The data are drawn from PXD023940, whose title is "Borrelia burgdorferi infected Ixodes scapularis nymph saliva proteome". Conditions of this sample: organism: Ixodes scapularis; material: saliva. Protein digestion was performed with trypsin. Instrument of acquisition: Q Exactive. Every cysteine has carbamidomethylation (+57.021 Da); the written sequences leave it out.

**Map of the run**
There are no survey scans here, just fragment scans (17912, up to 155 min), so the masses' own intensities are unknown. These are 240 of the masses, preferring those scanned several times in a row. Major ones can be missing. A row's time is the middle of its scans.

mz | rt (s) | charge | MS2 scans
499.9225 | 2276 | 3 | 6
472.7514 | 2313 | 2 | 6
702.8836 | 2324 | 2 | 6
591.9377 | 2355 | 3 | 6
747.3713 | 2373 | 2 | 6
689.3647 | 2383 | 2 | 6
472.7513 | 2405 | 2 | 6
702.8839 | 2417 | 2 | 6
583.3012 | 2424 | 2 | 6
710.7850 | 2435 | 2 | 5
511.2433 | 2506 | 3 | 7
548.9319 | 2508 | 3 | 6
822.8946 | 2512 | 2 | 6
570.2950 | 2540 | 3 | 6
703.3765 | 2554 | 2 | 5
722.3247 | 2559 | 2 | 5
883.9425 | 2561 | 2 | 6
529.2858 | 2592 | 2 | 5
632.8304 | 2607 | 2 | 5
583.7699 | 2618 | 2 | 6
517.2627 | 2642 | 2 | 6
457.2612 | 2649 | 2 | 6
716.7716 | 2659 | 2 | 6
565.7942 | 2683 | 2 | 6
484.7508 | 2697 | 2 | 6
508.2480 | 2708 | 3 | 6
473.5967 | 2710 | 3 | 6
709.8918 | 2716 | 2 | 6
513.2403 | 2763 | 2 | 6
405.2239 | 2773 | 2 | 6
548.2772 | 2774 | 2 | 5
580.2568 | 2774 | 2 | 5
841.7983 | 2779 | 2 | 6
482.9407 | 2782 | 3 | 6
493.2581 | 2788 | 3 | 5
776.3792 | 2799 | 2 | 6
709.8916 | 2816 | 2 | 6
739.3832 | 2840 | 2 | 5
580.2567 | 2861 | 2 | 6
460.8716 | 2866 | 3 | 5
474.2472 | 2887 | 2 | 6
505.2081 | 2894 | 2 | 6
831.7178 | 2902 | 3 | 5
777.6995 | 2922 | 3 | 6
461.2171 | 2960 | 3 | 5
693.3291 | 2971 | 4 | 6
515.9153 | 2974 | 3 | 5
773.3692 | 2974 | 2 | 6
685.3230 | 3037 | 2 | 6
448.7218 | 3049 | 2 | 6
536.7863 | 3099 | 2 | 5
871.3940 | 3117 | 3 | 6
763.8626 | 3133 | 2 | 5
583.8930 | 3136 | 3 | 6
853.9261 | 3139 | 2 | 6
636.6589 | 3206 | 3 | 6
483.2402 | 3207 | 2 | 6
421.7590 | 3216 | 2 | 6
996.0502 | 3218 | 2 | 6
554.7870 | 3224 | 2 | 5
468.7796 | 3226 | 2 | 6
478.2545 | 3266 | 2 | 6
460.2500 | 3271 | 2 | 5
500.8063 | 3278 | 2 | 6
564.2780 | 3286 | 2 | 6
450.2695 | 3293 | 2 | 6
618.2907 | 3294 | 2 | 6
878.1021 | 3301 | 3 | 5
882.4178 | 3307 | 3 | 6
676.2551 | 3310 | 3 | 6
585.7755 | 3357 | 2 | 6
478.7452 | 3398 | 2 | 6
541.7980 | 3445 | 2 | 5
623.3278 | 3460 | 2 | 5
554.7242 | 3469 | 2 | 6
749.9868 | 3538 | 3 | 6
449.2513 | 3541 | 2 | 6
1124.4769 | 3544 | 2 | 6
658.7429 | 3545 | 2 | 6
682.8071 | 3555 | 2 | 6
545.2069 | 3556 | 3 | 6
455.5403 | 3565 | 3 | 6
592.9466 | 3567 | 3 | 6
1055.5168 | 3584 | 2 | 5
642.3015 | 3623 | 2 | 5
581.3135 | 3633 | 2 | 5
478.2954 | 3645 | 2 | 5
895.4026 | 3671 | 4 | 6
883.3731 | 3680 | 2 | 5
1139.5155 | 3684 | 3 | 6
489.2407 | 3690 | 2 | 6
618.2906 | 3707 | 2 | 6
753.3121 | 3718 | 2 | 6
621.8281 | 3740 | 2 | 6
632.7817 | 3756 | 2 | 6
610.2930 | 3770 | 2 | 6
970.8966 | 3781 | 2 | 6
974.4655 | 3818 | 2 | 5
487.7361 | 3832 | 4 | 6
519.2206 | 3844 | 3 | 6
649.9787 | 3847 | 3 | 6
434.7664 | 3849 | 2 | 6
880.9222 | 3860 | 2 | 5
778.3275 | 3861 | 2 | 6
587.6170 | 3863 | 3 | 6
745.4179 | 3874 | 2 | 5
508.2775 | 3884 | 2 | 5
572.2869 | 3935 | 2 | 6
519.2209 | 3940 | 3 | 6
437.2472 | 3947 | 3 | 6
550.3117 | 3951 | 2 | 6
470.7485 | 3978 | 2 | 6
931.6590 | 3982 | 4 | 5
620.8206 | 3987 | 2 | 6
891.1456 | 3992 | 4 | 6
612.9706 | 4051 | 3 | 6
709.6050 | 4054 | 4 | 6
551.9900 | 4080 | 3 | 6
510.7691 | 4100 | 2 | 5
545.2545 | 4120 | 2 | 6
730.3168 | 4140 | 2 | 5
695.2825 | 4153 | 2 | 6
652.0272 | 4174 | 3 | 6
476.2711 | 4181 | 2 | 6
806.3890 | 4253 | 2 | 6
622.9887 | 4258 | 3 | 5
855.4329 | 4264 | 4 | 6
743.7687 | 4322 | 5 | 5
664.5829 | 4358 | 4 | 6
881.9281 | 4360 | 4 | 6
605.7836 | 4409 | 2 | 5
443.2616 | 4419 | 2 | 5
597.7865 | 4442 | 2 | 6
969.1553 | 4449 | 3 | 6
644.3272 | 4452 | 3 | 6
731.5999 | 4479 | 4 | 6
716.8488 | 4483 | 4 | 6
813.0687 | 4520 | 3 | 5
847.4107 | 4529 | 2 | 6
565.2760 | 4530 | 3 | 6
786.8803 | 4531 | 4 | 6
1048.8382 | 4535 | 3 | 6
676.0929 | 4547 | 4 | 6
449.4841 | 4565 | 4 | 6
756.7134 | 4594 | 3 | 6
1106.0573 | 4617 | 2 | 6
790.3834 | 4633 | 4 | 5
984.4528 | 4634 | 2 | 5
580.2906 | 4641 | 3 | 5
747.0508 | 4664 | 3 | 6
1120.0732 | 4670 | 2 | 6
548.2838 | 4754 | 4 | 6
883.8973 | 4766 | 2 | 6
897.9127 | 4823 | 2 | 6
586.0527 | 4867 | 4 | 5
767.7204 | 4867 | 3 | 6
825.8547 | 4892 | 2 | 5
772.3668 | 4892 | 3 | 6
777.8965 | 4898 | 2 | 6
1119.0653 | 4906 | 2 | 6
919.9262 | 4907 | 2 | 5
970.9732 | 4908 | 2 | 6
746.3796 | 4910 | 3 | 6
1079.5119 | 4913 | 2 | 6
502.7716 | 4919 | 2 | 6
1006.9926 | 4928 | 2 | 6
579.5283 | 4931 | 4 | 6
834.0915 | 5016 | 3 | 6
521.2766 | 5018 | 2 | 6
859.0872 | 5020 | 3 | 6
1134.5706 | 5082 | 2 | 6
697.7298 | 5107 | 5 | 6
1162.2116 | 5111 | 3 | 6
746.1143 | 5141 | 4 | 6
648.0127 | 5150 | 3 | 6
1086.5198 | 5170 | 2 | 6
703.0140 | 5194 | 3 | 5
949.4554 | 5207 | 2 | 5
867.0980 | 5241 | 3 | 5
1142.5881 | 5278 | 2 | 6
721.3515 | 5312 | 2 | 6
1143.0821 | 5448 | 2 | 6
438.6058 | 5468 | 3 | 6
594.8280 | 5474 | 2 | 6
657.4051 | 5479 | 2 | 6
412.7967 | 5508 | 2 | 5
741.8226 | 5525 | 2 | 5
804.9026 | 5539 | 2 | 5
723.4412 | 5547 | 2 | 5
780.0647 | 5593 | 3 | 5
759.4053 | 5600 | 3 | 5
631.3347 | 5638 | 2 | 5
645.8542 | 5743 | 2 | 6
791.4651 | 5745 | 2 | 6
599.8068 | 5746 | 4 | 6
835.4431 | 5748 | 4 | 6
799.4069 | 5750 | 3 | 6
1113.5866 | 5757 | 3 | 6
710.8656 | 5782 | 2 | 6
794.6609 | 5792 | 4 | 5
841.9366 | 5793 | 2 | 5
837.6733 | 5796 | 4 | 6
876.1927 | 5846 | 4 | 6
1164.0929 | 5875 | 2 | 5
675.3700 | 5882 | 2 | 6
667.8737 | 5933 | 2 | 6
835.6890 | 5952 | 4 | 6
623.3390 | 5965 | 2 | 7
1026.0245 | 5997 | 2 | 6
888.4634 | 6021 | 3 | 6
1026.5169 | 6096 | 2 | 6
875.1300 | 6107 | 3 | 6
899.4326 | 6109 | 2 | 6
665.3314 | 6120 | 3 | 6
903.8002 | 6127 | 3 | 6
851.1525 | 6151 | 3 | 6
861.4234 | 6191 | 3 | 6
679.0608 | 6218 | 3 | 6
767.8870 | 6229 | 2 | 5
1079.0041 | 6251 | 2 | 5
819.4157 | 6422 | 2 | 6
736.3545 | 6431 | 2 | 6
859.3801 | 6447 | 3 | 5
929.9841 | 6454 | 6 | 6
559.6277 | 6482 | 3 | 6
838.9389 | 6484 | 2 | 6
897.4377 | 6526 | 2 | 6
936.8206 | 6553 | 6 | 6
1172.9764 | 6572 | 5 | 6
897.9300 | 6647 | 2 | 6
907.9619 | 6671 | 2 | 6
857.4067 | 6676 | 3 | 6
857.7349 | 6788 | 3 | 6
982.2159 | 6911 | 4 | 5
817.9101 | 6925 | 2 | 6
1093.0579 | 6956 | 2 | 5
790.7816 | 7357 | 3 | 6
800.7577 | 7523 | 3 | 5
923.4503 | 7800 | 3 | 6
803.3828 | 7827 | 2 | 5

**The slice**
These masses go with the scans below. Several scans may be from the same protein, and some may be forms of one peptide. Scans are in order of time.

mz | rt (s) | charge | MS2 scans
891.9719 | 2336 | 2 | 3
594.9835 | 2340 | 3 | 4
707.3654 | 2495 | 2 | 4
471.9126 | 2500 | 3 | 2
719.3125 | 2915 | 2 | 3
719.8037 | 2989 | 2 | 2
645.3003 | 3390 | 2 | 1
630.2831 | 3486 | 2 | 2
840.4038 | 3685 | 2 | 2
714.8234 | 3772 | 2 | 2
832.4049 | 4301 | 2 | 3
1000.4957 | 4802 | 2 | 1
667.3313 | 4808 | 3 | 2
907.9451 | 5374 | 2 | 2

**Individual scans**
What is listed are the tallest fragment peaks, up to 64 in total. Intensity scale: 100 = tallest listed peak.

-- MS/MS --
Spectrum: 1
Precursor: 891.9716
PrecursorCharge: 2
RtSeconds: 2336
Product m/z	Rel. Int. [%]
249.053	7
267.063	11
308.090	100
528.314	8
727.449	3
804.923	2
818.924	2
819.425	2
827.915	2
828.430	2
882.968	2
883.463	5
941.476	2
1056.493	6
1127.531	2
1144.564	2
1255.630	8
Ranking: {"VNRDVEVEDAKPANVK": "90%"}
From: TEP1-F (A0A4D5RH81)
Peak identities: 528.314 [y5] | 727.449 [y7] | 941.476 [b8] | 1056.493 [b9] | 1127.531 [b10] | 1255.630 [b11] | 818.924 [b15(2+)] | 882.968 [prec-H2O(2+)] | 883.463 [prec-NH3(2+)] | 819.425 [b15(2+) iso1]

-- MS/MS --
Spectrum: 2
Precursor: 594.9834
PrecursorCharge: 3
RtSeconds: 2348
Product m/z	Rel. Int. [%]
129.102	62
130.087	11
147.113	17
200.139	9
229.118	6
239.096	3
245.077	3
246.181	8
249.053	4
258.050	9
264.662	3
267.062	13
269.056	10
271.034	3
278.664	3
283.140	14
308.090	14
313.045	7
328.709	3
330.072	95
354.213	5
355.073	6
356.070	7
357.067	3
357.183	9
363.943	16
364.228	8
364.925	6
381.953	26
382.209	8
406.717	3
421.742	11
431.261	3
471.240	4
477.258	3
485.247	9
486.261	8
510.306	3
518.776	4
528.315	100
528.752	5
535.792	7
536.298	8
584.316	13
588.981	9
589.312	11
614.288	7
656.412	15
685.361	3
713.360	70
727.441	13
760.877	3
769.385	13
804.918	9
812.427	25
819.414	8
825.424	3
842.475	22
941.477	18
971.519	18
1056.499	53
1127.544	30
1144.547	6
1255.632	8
The same neutral mass as scan 1, in a different charge state and at about the same time. Shared peaks include that scan's b8, b9, b10, b11, y5 and y7.
Ranking: {"VNRDVEVEDAKPANVK": "99%"}
From: TEP1-F (A0A4D5RH81)
Peak identities: 147.113 [y1] | 246.181 [y2] | 431.261 [y4] | 528.315 [y5] | 264.662 [y5(2+)] | 656.412 [y6] | 328.709 [y6(2+)] | 727.441 [y7] | 364.228 [y7(2+)] | 842.475 [y8] | 421.742 [y8(2+)] | 971.519 [y9] | 486.261 [y9(2+)] | 535.792 [y10(2+)] | 485.247 [b4] | 584.316 [b5] | 713.360 [b6] | 357.183 [b6(2+)] | 812.427 [b7] | 406.717 [b7(2+)] | 941.477 [b8] | 471.240 [b8(2+)] | 1056.499 [b9] | 528.752 [b9(2+)] | 1127.544 [b10] | 1255.632 [b11] | 769.385 [b14(2+)] | 129.102 [y1-H2O] | 130.087 [y1-NH3] | 477.258 [y9-H2O(2+)] | 760.877 [b14-NH3(2+)] | 685.361 [a6] | 588.981 [prec-H2O(3+)] | 589.312 [prec-NH3(3+)] | 200.139 [internal AK] | 229.118 [internal VE] | 245.077 [internal ED] | 283.140 [internal PAN] | 382.209 [internal PANV] | 536.298 [y10(2+) iso1]

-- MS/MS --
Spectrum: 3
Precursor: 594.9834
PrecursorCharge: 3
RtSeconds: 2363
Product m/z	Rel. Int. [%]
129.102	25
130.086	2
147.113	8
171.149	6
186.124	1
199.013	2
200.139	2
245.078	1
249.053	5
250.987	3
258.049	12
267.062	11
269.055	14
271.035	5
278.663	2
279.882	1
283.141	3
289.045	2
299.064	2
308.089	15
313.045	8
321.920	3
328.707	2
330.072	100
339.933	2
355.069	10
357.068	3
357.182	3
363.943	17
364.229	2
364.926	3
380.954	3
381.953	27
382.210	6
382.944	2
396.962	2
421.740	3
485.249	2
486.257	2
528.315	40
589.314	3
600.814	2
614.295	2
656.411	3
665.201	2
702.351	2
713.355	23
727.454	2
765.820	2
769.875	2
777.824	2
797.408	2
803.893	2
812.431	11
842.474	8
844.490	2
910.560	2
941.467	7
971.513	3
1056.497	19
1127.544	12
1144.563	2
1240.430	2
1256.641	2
Same precursor as scan 2 and at about the same time. Shared peaks include scan 2's y6, y6(2+), y7, y7(2+), y8, y8(2+), y9 and y9(2+).
Ranking: {"VNRDVEVEDAKPANVK": "99%"}
From: TEP1-F (A0A4D5RH81)
Peak identities: 147.113 [y1] | 528.315 [y5] | 656.411 [y6] | 328.707 [y6(2+)] | 727.454 [y7] | 364.229 [y7(2+)] | 842.474 [y8] | 421.740 [y8(2+)] | 971.513 [y9] | 486.257 [y9(2+)] | 485.249 [b4] | 713.355 [b6] | 357.182 [b6(2+)] | 812.431 [b7] | 941.467 [b8] | 1056.497 [b9] | 1127.544 [b10] | 129.102 [y1-H2O] | 130.086 [y1-NH3] | 186.124 [a2] | 589.314 [prec-NH3(3+)] | 283.141 [internal PAN] | 382.210 [internal PANV]

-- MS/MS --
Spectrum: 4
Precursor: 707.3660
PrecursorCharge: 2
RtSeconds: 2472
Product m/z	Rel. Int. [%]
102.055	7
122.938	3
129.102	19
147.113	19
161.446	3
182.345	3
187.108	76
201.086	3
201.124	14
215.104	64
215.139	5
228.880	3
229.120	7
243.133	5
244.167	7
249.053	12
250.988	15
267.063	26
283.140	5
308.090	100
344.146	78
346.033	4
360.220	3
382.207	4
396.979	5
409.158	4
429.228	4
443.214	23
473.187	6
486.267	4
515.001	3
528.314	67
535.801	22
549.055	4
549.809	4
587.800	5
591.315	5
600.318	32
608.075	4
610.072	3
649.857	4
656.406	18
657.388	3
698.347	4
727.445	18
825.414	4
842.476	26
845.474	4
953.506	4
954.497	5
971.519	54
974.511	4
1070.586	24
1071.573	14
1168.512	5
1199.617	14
Relative to scan 2, this peptide measures about 369.21 Da lighter. The peaks in common include that scan's y1, y5, y6, y7, y8, y9, y9(2+) and y10(2+). Moved by the same mass: scan 2's b5 to 215.104 (b2 here), b6 to 344.146 (b3 here), b7 to 443.214 (b4 here).
Ranking: {"DVEVEDAKPANVK": "99%"}
From: TEP1-F (A0A4D5RH81)
Peak identities: 147.113 [y1] | 360.220 [y3] | 528.314 [y5] | 656.406 [y6] | 727.445 [y7] | 842.476 [y8] | 971.519 [y9] | 486.267 [y9(2+)] | 1070.586 [y10] | 535.801 [y10(2+)] | 1199.617 [y11] | 600.318 [y11(2+)] | 649.857 [y12(2+)] | 215.104 [b2] | 344.146 [b3] | 443.214 [b4] | 129.102 [y1-H2O] | 953.506 [y9-H2O] | 954.497 [y9-NH3] | 591.315 [y11-H2O(2+)] | 187.108 [a2] | 201.124 [internal VE-CO] | 229.120 [internal VE] | 283.140 [internal PAN] | 382.207 [internal PANV] | 473.187 [internal EVED] | 102.055 [E immonium]

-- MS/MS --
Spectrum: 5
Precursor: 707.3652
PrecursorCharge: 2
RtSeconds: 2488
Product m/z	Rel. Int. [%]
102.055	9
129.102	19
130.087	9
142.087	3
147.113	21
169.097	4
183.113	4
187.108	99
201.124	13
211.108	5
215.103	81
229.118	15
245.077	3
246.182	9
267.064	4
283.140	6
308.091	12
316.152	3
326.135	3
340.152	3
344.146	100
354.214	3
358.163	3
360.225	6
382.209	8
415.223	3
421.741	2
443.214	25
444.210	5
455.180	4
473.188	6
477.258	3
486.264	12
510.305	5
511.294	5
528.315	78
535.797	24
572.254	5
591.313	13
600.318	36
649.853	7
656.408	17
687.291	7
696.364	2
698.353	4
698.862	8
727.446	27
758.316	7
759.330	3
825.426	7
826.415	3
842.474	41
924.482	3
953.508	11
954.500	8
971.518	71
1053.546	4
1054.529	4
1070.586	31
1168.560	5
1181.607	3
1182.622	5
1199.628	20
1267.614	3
Same precursor as scan 4 and at about the same time. The peaks in common include scan 4's y8, y9, y9(2+), y10, y10(2+), y11, y11(2+) and y12(2+).
Ranking: {"DVEVEDAKPANVK": "99%"}
From: TEP1-F (A0A4D5RH81)
Peak identities: 147.113 [y1] | 246.182 [y2] | 360.225 [y3] | 528.315 [y5] | 656.408 [y6] | 727.446 [y7] | 842.474 [y8] | 421.741 [y8(2+)] | 971.518 [y9] | 486.264 [y9(2+)] | 1070.586 [y10] | 535.797 [y10(2+)] | 1199.628 [y11] | 600.318 [y11(2+)] | 649.853 [y12(2+)] | 215.103 [b2] | 344.146 [b3] | 443.214 [b4] | 572.254 [b5] | 687.291 [b6] | 758.316 [b7] | 1168.560 [b11] | 1267.614 [b12] | 129.102 [y1-H2O] | 130.087 [y1-NH3] | 953.508 [y9-H2O] | 954.500 [y9-NH3] | 477.258 [y9-H2O(2+)] | 591.313 [y11-H2O(2+)] | 326.135 [b3-H2O] | 187.108 [a2] | 316.152 [a3] | 415.223 [a4] | 169.097 [internal PA] | 201.124 [internal VE-CO] | 211.108 [internal VE-H2O] | 229.118 [internal VE] | 245.077 [internal ED] | 283.140 [internal PAN] | 340.152 [internal EVE-H2O] | 358.163 [internal EVE] | 382.209 [internal PANV] | 444.210 [internal EDAK] | 473.188 [internal EVED] | 102.055 [E immonium]

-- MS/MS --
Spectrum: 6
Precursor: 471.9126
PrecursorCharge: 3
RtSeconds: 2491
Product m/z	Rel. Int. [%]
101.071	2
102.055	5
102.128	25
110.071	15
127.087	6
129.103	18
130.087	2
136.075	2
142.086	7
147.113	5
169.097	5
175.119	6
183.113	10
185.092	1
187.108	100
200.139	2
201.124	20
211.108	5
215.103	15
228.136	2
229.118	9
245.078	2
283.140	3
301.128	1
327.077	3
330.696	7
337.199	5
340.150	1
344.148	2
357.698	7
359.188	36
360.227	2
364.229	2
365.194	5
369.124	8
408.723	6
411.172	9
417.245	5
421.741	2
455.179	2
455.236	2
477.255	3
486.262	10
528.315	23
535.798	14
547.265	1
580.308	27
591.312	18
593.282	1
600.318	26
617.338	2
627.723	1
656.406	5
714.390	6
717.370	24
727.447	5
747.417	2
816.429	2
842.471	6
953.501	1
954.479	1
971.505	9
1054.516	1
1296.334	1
Same neutral mass as scan 5, in a different charge state and at about the same time. Shared peaks include that scan's y6, y7, y8, y8(2+), y9, y9(2+), y10(2+) and y11(2+).
Ranking: {"DVEVEDAKPANVK": "99%"}
From: TEP1-F (A0A4D5RH81)
Peak identities: 147.113 [y1] | 360.227 [y3] | 528.315 [y5] | 656.406 [y6] | 727.447 [y7] | 364.229 [y7(2+)] | 842.471 [y8] | 421.741 [y8(2+)] | 971.505 [y9] | 486.262 [y9(2+)] | 535.798 [y10(2+)] | 600.318 [y11(2+)] | 215.103 [b2] | 344.148 [b3] | 1054.516 [b10] | 129.103 [y1-H2O] | 130.087 [y1-NH3] | 953.501 [y9-H2O] | 954.479 [y9-NH3] | 477.255 [y9-H2O(2+)] | 591.312 [y11-H2O(2+)] | 187.108 [a2] | 169.097 [internal PA] | 200.139 [internal AK] | 201.124 [internal VE-CO] | 211.108 [internal VE-H2O] | 229.118 [internal VE] | 245.078 [internal ED] | 283.140 [internal PAN] | 102.055 [E immonium]
Another precursor seems to contribute: GAVHYLER [z=2] - 175.119 [y1] | 228.136 [b3] | 365.194 [b4] | 417.245 [y3] | 580.308 [y4] | 717.370 [y5]

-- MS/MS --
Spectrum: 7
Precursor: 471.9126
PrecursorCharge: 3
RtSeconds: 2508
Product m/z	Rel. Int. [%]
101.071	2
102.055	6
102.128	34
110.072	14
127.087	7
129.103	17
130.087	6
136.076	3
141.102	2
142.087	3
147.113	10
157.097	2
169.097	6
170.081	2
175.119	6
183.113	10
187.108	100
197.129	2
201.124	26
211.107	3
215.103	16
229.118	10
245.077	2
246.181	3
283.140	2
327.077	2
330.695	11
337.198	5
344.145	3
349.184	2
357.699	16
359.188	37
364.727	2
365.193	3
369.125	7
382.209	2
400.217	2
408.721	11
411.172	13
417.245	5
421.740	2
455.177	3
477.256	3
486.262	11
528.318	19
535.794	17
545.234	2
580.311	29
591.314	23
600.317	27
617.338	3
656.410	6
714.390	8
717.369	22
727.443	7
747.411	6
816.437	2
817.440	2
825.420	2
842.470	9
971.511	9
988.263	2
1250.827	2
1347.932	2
Same precursor as scan 6 and at about the same time. Shared peaks include scan 6's y6, y7, y8, y8(2+), y9, y9(2+), y10(2+) and y11(2+).
Ranking: {"DVEVEDAKPANVK": "99%"}
From: TEP1-F (A0A4D5RH81)
Peak identities: 147.113 [y1] | 246.181 [y2] | 528.318 [y5] | 656.410 [y6] | 727.443 [y7] | 842.470 [y8] | 421.740 [y8(2+)] | 971.511 [y9] | 486.262 [y9(2+)] | 535.794 [y10(2+)] | 600.317 [y11(2+)] | 215.103 [b2] | 344.145 [b3] | 129.103 [y1-H2O] | 130.087 [y1-NH3] | 477.256 [y9-H2O(2+)] | 591.314 [y11-H2O(2+)] | 187.108 [a2] | 141.102 [internal PA-CO] | 169.097 [internal PA] | 201.124 [internal VE-CO] | 211.107 [internal VE-H2O] | 229.118 [internal VE] | 245.077 [internal ED] | 283.140 [internal PAN] | 382.209 [internal PANV] | 102.055 [E immonium]
Another precursor seems to contribute: GAVHYLER [z=2] - 175.119 [y1] | 365.193 [b4] | 417.245 [y3] | 580.311 [y4] | 717.369 [y5] | 816.437 [y6]

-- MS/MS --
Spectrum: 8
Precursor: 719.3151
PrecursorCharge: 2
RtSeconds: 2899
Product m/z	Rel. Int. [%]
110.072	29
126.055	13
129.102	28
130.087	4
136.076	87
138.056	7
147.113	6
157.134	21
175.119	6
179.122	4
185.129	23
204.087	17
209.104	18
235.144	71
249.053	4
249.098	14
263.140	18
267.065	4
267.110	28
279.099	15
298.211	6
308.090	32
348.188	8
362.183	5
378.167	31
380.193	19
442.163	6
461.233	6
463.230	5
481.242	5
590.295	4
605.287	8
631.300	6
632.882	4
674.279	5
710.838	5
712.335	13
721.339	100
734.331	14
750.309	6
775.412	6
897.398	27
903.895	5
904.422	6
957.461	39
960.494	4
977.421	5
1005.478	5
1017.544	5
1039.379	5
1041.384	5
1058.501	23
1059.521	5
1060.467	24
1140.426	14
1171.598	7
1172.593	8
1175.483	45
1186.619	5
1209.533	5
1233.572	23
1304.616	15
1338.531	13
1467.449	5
Ranking: {"VYDYYEQENSK": "99%"}
From: TEP1-F (A0A4D5RH81)
Peak identities: 147.113 [y1] | 348.188 [y3] | 605.287 [y5] | 734.331 [y6] | 897.398 [y7] | 1060.467 [y8] | 1175.483 [y9] | 1338.531 [y10] | 263.140 [b2] | 378.167 [b3] | 129.102 [y1-H2O] | 130.087 [y1-NH3] | 235.144 [a2] | 442.163 [internal YDY] | 136.076 [Y immonium]

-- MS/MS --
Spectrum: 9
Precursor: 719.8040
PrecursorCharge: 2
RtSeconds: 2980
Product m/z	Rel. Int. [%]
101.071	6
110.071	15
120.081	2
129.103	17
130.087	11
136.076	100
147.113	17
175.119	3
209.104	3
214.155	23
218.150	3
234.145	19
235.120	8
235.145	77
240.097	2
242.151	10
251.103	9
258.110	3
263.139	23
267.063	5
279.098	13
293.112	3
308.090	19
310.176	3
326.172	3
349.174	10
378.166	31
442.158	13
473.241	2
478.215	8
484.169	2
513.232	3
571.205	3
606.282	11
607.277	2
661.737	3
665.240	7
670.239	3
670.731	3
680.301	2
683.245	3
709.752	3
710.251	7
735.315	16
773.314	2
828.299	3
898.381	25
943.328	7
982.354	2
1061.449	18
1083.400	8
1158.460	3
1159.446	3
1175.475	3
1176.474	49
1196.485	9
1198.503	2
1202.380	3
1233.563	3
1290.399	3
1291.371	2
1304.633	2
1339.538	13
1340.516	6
Against scan 8, this peptide measures about 0.98 Da heavier. Shared peaks include scan 8's b2, b3 and y1. Moved by the same mass: that scan's y3 to 349.174, y6 to 735.315, y7 to 898.381, y8 to 1061.449, y9 to 1176.474.
Ranking: {"VYDYYEQEN(deam)SK": "99%"}
From: TEP1-F (A0A4D5RH81)
Peak identities: 147.113 [y1] | 234.145 [y2] | 349.174 [y3] | 478.215 [y4] | 606.282 [y5] | 735.315 [y6] | 898.381 [y7] | 1061.449 [y8] | 1176.474 [y9] | 1339.538 [y10] | 263.139 [b2] | 378.166 [b3] | 129.103 [y1-H2O] | 130.087 [y1-NH3] | 1158.460 [y9-H2O] | 1159.446 [y9-NH3] | 235.145 [a2] | 240.097 [internal EQ-H2O] | 251.103 [internal YD-CO] | 258.110 [internal EQ] | 279.098 [internal YD] | 293.112 [internal YE] | 571.205 [internal DYYE] | 101.071 [Q immonium] | 136.076 [Y immonium]

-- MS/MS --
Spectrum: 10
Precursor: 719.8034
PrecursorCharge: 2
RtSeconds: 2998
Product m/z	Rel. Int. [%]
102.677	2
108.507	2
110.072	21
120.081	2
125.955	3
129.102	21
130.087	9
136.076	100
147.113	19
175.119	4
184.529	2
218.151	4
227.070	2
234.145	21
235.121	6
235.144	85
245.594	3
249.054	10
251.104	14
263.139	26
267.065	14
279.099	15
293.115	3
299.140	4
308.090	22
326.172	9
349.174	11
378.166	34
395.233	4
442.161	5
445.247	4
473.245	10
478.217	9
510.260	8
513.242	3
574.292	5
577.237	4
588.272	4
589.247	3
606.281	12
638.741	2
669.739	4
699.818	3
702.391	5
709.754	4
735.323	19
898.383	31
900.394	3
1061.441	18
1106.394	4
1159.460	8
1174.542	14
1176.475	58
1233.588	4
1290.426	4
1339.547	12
The same precursor as scan 9 and at about the same time. Shared peaks include scan 9's y3, y4, y5, y6, y7, y8, y9 and y10.
Ranking: {"VYDYYEQEN(deam)SK": "99%"}
From: TEP1-F (A0A4D5RH81)
Peak identities: 147.113 [y1] | 234.145 [y2] | 349.174 [y3] | 478.217 [y4] | 606.281 [y5] | 735.323 [y6] | 898.383 [y7] | 1061.441 [y8] | 1176.475 [y9] | 1339.547 [y10] | 263.139 [b2] | 378.166 [b3] | 129.102 [y1-H2O] | 130.087 [y1-NH3] | 588.272 [y5-H2O] | 589.247 [y5-NH3] | 1159.460 [y9-NH3] | 235.144 [a2] | 251.104 [internal YD-CO] | 279.099 [internal YD] | 293.115 [internal YE] | 442.161 [internal YDY] | 136.076 [Y immonium]

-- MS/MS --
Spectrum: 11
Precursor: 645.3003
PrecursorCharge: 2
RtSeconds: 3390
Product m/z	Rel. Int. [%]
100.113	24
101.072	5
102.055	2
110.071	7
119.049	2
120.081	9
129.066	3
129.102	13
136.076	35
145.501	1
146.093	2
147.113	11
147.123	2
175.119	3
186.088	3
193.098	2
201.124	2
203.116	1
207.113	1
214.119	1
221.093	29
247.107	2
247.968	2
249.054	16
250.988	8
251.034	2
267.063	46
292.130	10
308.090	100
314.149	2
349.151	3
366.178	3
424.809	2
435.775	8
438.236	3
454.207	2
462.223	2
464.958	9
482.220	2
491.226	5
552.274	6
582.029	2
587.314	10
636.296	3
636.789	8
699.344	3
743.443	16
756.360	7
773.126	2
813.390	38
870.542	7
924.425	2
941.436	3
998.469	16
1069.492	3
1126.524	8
Ranking: {"YGAGQGGFNSGFK": "99%"}
From: Secreted salivary gland peptide, putative (IscW_ISCW021559, B7Q6J8)
Peak identities: 147.113 [y1] | 438.236 [y4] | 552.274 [y5] | 699.344 [y6] | 756.360 [y7] | 813.390 [y8] | 941.436 [y9] | 998.469 [y10] | 1069.492 [y11] | 1126.524 [y12] | 221.093 [b2] | 292.130 [b3] | 349.151 [b4] | 129.102 [y1-H2O] | 924.425 [y9-NH3] | 462.223 [y9-H2O(2+)] | 491.226 [y10-NH3(2+)] | 193.098 [a2] | 636.296 [prec-H2O(2+)] | 636.789 [prec-NH3(2+)] | 186.088 [internal GAG] | 314.149 [internal GAGQ] | 101.072 [Q immonium] | 120.081 [F immonium] | 136.076 [Y immonium]

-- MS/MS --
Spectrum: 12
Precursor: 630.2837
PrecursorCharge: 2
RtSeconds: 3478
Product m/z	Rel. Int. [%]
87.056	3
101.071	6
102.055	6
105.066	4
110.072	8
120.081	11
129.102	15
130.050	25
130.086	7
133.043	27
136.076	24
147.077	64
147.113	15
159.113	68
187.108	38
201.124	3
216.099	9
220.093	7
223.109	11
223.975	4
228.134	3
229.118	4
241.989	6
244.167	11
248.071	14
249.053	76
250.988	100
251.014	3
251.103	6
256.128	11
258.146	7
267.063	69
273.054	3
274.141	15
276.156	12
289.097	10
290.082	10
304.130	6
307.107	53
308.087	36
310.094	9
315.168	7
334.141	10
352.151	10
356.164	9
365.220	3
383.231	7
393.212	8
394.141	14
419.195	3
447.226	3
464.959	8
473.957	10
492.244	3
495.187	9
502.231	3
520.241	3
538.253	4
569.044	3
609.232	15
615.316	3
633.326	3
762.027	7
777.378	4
Ranking: {"SVSYTLNTSCQ": "99%"}
From: TEP1-F (A0A4D5RH81)
Peak identities: 147.077 [y1] | 307.107 [y2] | 394.141 [y3] | 495.187 [y4] | 609.232 [y5] | 187.108 [b2] | 274.141 [b3] | 538.253 [b5] | 130.050 [y1-NH3] | 289.097 [y2-H2O] | 290.082 [y2-NH3] | 256.128 [b3-H2O] | 419.195 [b4-H2O] | 520.241 [b5-H2O] | 633.326 [b6-H2O] | 159.113 [a2] | 334.141 [internal SYT-H2O] | 352.151 [internal SYT] | 492.244 [internal YTLN] | 87.056 [N immonium] | 101.071 [Q immonium] | 133.043 [C(cam) immonium] | 136.076 [Y immonium]

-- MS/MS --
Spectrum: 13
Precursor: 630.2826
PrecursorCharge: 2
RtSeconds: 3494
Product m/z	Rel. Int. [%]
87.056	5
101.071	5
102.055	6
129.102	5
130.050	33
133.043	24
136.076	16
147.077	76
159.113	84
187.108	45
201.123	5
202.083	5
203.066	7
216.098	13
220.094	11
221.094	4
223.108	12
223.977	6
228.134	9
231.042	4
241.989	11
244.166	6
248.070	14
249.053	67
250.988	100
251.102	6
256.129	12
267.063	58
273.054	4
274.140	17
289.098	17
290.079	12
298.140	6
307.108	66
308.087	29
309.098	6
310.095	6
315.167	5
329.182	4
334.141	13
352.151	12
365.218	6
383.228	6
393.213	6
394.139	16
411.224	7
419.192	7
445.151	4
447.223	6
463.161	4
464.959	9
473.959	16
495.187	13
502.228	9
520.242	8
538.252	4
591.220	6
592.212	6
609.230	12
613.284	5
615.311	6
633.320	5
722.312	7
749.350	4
The same precursor as scan 12 and at about the same time. Shared peaks include scan 12's b2, b3, b5, y1, y2, y3, y4 and y5.
Ranking: {"SVSYTLNTSCQ": "99%"}
From: TEP1-F (A0A4D5RH81)
Peak identities: 147.077 [y1] | 307.108 [y2] | 394.139 [y3] | 495.187 [y4] | 609.230 [y5] | 722.312 [y6] | 187.108 [b2] | 274.140 [b3] | 538.252 [b5] | 130.050 [y1-NH3] | 289.098 [y2-H2O] | 290.079 [y2-NH3] | 591.220 [y5-H2O] | 256.129 [b3-H2O] | 419.192 [b4-H2O] | 520.242 [b5-H2O] | 633.320 [b6-H2O] | 159.113 [a2] | 216.098 [internal NT] | 223.108 [internal SY-CO] | 228.134 [internal LN] | 248.070 [internal SC] | 251.102 [internal SY] | 329.182 [internal TLN] | 334.141 [internal SYT-H2O] | 352.151 [internal SYT] | 463.161 [internal NTSC] | 87.056 [N immonium] | 101.071 [Q immonium] | 133.043 [C(cam) immonium] | 136.076 [Y immonium]

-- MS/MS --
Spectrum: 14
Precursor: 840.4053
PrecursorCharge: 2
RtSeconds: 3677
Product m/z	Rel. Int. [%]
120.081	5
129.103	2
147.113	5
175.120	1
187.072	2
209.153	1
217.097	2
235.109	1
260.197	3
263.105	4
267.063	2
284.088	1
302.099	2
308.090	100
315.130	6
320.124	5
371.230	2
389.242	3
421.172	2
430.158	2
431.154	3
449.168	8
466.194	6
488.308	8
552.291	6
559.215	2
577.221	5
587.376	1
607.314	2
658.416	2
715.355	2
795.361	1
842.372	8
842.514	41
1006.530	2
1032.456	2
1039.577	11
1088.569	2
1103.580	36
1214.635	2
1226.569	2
Ranking: {"FDGEQPSNM(ox)AVVELK": "99%"}
From: TEP1-F (A0A4D5RH81)
Peak identities: 147.113 [y1] | 260.197 [y2] | 389.242 [y3] | 488.308 [y4] | 587.376 [y5] | 658.416 [y6] | 1006.530 [y9] | 1103.580 [y10] | 552.291 [y10(2+)] | 263.105 [b2] | 320.124 [b3] | 449.168 [b4] | 577.221 [b5] | 129.103 [y1-H2O] | 371.230 [y3-H2O] | 1039.577 [y10-CH4SO] | 607.314 [y11-H2O(2+)] | 431.154 [b4-H2O] | 559.215 [b5-H2O] | 235.109 [a2] | 421.172 [a4] | 284.088 [internal DGE-H2O] | 302.099 [internal DGE] | 315.130 [internal GEQ] | 430.158 [internal DGEQ] | 120.081 [F immonium]

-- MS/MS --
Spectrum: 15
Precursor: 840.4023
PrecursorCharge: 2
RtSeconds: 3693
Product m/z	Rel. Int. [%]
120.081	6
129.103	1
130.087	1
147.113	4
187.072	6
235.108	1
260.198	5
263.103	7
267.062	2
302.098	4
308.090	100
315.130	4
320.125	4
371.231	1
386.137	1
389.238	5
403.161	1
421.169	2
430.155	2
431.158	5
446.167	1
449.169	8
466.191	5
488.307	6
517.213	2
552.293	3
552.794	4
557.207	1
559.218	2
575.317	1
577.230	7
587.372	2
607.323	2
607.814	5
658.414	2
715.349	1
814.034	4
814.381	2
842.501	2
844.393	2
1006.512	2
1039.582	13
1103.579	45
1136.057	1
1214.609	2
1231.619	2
Same precursor as scan 14 and at about the same time. Recurring here: scan 14's y2, y3, y4, y5, y6, y9, y10 and y10(2+).
Ranking: {"FDGEQPSNM(ox)AVVELK": "99%"}
From: TEP1-F (A0A4D5RH81)
Peak identities: 147.113 [y1] | 260.198 [y2] | 389.238 [y3] | 488.307 [y4] | 587.372 [y5] | 658.414 [y6] | 1006.512 [y9] | 1103.579 [y10] | 552.293 [y10(2+)] | 1231.619 [y11] | 263.103 [b2] | 320.125 [b3] | 449.169 [b4] | 577.230 [b5] | 129.103 [y1-H2O] | 130.087 [y1-NH3] | 371.231 [y3-H2O] | 1039.582 [y10-CH4SO] | 1214.609 [y11-NH3] | 607.323 [y11-H2O(2+)] | 607.814 [y11-NH3(2+)] | 431.158 [b4-H2O] | 559.218 [b5-H2O] | 235.108 [a2] | 421.169 [a4] | 187.072 [internal GE] | 302.098 [internal DGE] | 315.130 [internal GEQ] | 430.155 [internal DGEQ] | 446.167 [internal PSNM(ox)] | 120.081 [F immonium]

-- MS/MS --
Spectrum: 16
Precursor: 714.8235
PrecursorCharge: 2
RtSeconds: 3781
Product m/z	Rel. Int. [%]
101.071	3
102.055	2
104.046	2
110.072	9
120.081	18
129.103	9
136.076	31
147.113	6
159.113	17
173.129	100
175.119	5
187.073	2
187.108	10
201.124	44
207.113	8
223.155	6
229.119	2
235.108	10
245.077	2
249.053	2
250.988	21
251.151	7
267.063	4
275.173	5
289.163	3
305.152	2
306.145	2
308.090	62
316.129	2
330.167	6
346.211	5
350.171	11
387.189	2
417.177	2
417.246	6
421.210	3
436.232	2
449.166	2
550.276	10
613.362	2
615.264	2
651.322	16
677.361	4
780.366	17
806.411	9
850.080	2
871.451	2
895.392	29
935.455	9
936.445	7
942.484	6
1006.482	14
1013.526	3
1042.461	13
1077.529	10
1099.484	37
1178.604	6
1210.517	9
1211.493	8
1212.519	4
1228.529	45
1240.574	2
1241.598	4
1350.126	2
Ranking: {"TVEGFDETNFNR": "99%"}
From: Secreted salivary gland peptide, putative (IscW_ISCW021559, B7Q6J8)
Peak identities: 175.119 [y1] | 289.163 [y2] | 436.232 [y3] | 550.276 [y4] | 651.322 [y5] | 780.366 [y6] | 895.392 [y7] | 1042.461 [y8] | 1099.484 [y9] | 1228.529 [y10] | 201.124 [b2] | 330.167 [b3] | 387.189 [b4] | 1210.517 [y10-H2O] | 1211.493 [y10-NH3] | 173.129 [a2] | 187.073 [internal EG] | 229.119 [internal VE] | 245.077 [internal DE] | 449.166 [internal EGFD] | 102.055 [E immonium] | 120.081 [F immonium]
Another precursor seems to contribute: SVYAAEEM(ox)LAAGAK [z=2] - 147.113 [y1] | 187.108 [b2] | 275.173 [y3] | 346.211 [y4] | 350.171 [b3] | 417.246 [y5] | 421.210 [b4] | 806.411 [y8] | 935.455 [y9] | 1077.529 [y11]

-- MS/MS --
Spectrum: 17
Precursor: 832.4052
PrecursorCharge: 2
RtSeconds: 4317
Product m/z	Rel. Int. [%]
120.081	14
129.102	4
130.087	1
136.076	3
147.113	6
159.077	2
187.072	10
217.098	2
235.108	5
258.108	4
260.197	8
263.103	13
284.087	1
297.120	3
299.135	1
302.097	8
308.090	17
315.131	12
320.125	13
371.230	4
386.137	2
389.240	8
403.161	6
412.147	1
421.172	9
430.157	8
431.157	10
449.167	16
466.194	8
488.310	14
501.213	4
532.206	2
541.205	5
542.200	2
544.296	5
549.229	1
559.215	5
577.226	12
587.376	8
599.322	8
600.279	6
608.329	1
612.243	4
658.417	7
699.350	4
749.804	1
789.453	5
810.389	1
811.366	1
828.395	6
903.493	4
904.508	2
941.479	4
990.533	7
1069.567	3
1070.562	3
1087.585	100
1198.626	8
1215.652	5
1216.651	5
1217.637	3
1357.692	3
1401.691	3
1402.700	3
Against scan 15, the neutral mass is about 15.99 Da lighter. The peaks in common include that scan's b4, b5, y1, y2, y3, y4, y5 and y6. Shifted by that mass, divided by the ion's charge: scan 15's y9 to 990.533, y10 to 1087.585, y10(2+) to 544.296, y11 to 1215.652.
Ranking: {"FDGEQPSNMAVVELK": "99%"}
From: TEP1-F (A0A4D5RH81)
Peak identities: 147.113 [y1] | 260.197 [y2] | 389.240 [y3] | 488.310 [y4] | 587.376 [y5] | 658.417 [y6] | 789.453 [y7] | 903.493 [y8] | 990.533 [y9] | 1087.585 [y10] | 544.296 [y10(2+)] | 1215.652 [y11] | 608.329 [y11(2+)] | 1401.691 [y13] | 263.103 [b2] | 320.125 [b3] | 449.167 [b4] | 577.226 [b5] | 129.102 [y1-H2O] | 130.087 [y1-NH3] | 371.230 [y3-H2O] | 1069.567 [y10-H2O] | 1070.562 [y10-NH3] | 1198.626 [y11-NH3] | 599.322 [y11-H2O(2+)] | 431.157 [b4-H2O] | 559.215 [b5-H2O] | 235.108 [a2] | 421.172 [a4] | 549.229 [a5] | 159.077 [internal GE-CO] | 187.072 [internal GE] | 258.108 [internal EQ] | 284.087 [internal DGE-H2O] | 297.120 [internal GEQ-H2O] | 299.135 [internal PSN] | 302.097 [internal DGE] | 315.131 [internal GEQ] | 430.157 [internal DGEQ] | 501.213 [internal PSNMA] | 600.279 [internal PSNMAV] | 120.081 [F immonium] | 1216.651 [y11 iso1] | 1402.700 [y13 iso1]

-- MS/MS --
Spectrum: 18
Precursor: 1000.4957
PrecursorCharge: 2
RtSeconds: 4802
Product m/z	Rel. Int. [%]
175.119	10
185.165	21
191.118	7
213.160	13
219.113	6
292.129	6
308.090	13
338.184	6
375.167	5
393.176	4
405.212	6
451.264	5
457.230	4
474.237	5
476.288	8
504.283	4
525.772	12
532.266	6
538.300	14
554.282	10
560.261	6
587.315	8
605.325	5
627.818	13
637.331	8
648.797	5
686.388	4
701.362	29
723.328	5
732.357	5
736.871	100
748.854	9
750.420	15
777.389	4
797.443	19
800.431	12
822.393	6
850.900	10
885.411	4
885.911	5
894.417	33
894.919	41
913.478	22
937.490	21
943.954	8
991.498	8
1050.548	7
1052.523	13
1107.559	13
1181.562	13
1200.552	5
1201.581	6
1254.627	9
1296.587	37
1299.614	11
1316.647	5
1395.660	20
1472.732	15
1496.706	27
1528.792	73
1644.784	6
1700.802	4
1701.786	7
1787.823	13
Ranking: {"LVSGFTVDEDHVYSLYR": "99%"}
From: TEP1-F (A0A4D5RH81)
Peak identities: 175.119 [y1] | 338.184 [y2] | 451.264 [y3] | 538.300 [y4] | 701.362 [y5] | 800.431 [y6] | 937.490 [y7] | 1052.523 [y8] | 1181.562 [y9] | 1296.587 [y10] | 648.797 [y10(2+)] | 1395.660 [y11] | 1496.706 [y12] | 748.854 [y12(2+)] | 822.393 [y13(2+)] | 1700.802 [y14] | 850.900 [y14(2+)] | 1787.823 [y15] | 894.417 [y15(2+)] | 943.954 [y16(2+)] | 213.160 [b2] | 504.283 [b5] | 605.325 [b6] | 1200.552 [b11] | 1299.614 [b12] | 885.411 [y15-H2O(2+)] | 885.911 [y15-NH3(2+)] | 587.315 [b6-H2O] | 686.388 [b7-H2O] | 1644.784 [b15-H2O] | 185.165 [a2] | 476.288 [a5] | 991.498 [prec-H2O(2+)] | 292.129 [internal SGF] | 393.176 [internal SGFT] | 405.212 [internal GFTV] | 894.919 [y15(2+) iso1]

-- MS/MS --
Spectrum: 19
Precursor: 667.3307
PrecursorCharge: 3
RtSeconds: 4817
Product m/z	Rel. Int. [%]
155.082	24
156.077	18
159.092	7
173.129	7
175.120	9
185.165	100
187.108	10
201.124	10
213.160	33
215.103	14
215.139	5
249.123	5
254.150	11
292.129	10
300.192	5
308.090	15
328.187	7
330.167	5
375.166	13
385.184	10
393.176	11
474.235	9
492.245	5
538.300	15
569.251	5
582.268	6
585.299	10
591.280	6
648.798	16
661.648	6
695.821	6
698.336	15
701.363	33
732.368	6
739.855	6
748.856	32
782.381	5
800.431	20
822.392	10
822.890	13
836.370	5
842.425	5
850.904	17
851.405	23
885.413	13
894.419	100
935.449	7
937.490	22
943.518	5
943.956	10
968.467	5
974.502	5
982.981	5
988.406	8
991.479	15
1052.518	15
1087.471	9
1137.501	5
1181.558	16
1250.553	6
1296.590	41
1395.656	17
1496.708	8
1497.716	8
The same neutral mass as scan 18, at another charge and at about the same time. Shared peaks include that scan's y10(2+), y11, y12, y12(2+), y13(2+), y14(2+), y15(2+) and y16(2+).
Ranking: {"LVSGFTVDEDHVYSLYR": "99%"}
From: TEP1-F (A0A4D5RH81)
Peak identities: 175.120 [y1] | 538.300 [y4] | 701.363 [y5] | 800.431 [y6] | 937.490 [y7] | 1052.518 [y8] | 1181.558 [y9] | 591.280 [y9(2+)] | 1296.590 [y10] | 648.798 [y10(2+)] | 1395.656 [y11] | 698.336 [y11(2+)] | 1496.708 [y12] | 748.856 [y12(2+)] | 822.392 [y13(2+)] | 850.904 [y14(2+)] | 894.419 [y15(2+)] | 943.956 [y16(2+)] | 213.160 [b2] | 300.192 [b3] | 739.855 [y12-H2O(2+)] | 885.413 [y15-H2O(2+)] | 185.165 [a2] | 173.129 [internal TV-CO] | 187.108 [internal VS] | 201.124 [internal TV] | 215.103 [internal VD] | 249.123 [internal FT] | 292.129 [internal SGF] | 393.176 [internal SGFT] | 822.890 [y13(2+) iso1] | 851.405 [y14(2+) iso1] | 1497.716 [y12 iso1]

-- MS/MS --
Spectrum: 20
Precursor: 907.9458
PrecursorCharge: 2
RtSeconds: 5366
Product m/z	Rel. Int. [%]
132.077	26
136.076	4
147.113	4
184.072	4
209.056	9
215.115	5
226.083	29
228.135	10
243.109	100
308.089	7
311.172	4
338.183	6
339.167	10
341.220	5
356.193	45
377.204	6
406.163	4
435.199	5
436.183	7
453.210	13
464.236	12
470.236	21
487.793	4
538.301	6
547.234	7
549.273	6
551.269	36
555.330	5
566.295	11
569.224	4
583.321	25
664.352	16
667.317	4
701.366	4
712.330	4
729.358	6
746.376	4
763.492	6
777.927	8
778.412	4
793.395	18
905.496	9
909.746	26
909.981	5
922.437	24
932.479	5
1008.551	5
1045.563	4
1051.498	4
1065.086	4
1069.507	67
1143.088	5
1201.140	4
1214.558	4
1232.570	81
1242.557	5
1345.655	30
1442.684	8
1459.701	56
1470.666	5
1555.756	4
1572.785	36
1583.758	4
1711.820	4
Ranking: {"NQLNLYFEEISSTEK": "99%"}
From: TEP1-F (A0A4D5RH81)
Peak identities: 147.113 [y1] | 377.204 [y3] | 464.236 [y4] | 551.269 [y5] | 664.352 [y6] | 793.395 [y7] | 922.437 [y8] | 1069.507 [y9] | 1232.570 [y10] | 1345.655 [y11] | 1459.701 [y12] | 1572.785 [y13] | 243.109 [b2] | 356.193 [b3] | 470.236 [b4] | 583.321 [b5] | 1051.498 [y9-H2O] | 1214.558 [y10-H2O] | 1555.756 [y13-NH3] | 226.083 [b2-NH3] | 338.183 [b3-H2O] | 339.167 [b3-NH3] | 453.210 [b4-NH3] | 566.295 [b5-NH3] | 729.358 [b6-NH3] | 215.115 [a2] | 555.330 [a5] | 228.135 [internal LN] | 341.220 [internal LNL] | 406.163 [internal FEE] | 569.224 [internal YFEE] | 136.076 [Y immonium]

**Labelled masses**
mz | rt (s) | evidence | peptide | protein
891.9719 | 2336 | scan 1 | VNRDVEVEDAKPANVK | TEP1-F (A0A4D5RH81)
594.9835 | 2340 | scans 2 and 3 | VNRDVEVEDAKPANVK | TEP1-F (A0A4D5RH81)
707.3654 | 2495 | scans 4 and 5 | DVEVEDAKPANVK | TEP1-F (A0A4D5RH81)
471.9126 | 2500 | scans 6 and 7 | DVEVEDAKPANVK | TEP1-F (A0A4D5RH81)
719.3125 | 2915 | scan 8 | VYDYYEQENSK | TEP1-F (A0A4D5RH81)
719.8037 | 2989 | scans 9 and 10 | VYDYYEQEN(deam)SK | TEP1-F (A0A4D5RH81)
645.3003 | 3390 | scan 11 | YGAGQGGFNSGFK | Secreted salivary gland peptide, putative (B7Q6J8)
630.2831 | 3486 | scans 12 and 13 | SVSYTLNTSCQ | TEP1-F (A0A4D5RH81)
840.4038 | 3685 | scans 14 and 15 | FDGEQPSNM(ox)AVVELK | TEP1-F (A0A4D5RH81)
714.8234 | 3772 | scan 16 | TVEGFDETNFNR | Secreted salivary gland peptide, putative (B7Q6J8)
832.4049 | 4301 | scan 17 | FDGEQPSNMAVVELK | TEP1-F (A0A4D5RH81)
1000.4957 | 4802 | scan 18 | LVSGFTVDEDHVYSLYR | TEP1-F (A0A4D5RH81)
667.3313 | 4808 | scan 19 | LVSGFTVDEDHVYSLYR | TEP1-F (A0A4D5RH81)
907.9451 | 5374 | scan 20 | NQLNLYFEEISSTEK | TEP1-F (A0A4D5RH81)

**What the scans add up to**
- Scans 1, 2, 3, 4, 5, 6, 7, 8, 9, 10, 12, 13, 14, 15, 17, 18, 19 and 20: 7 peptides of TEP1-F (A0A4D5RH81). These scans cover residues 1384-1415, 1429-1443 and 1449-1486 of its 1486 residues.
- Scans 11 and 16: 2 peptides of Secreted salivary gland peptide, putative (IscW_ISCW021559, B7Q6J8). These scans cover residues 173-197 of its 218 residues.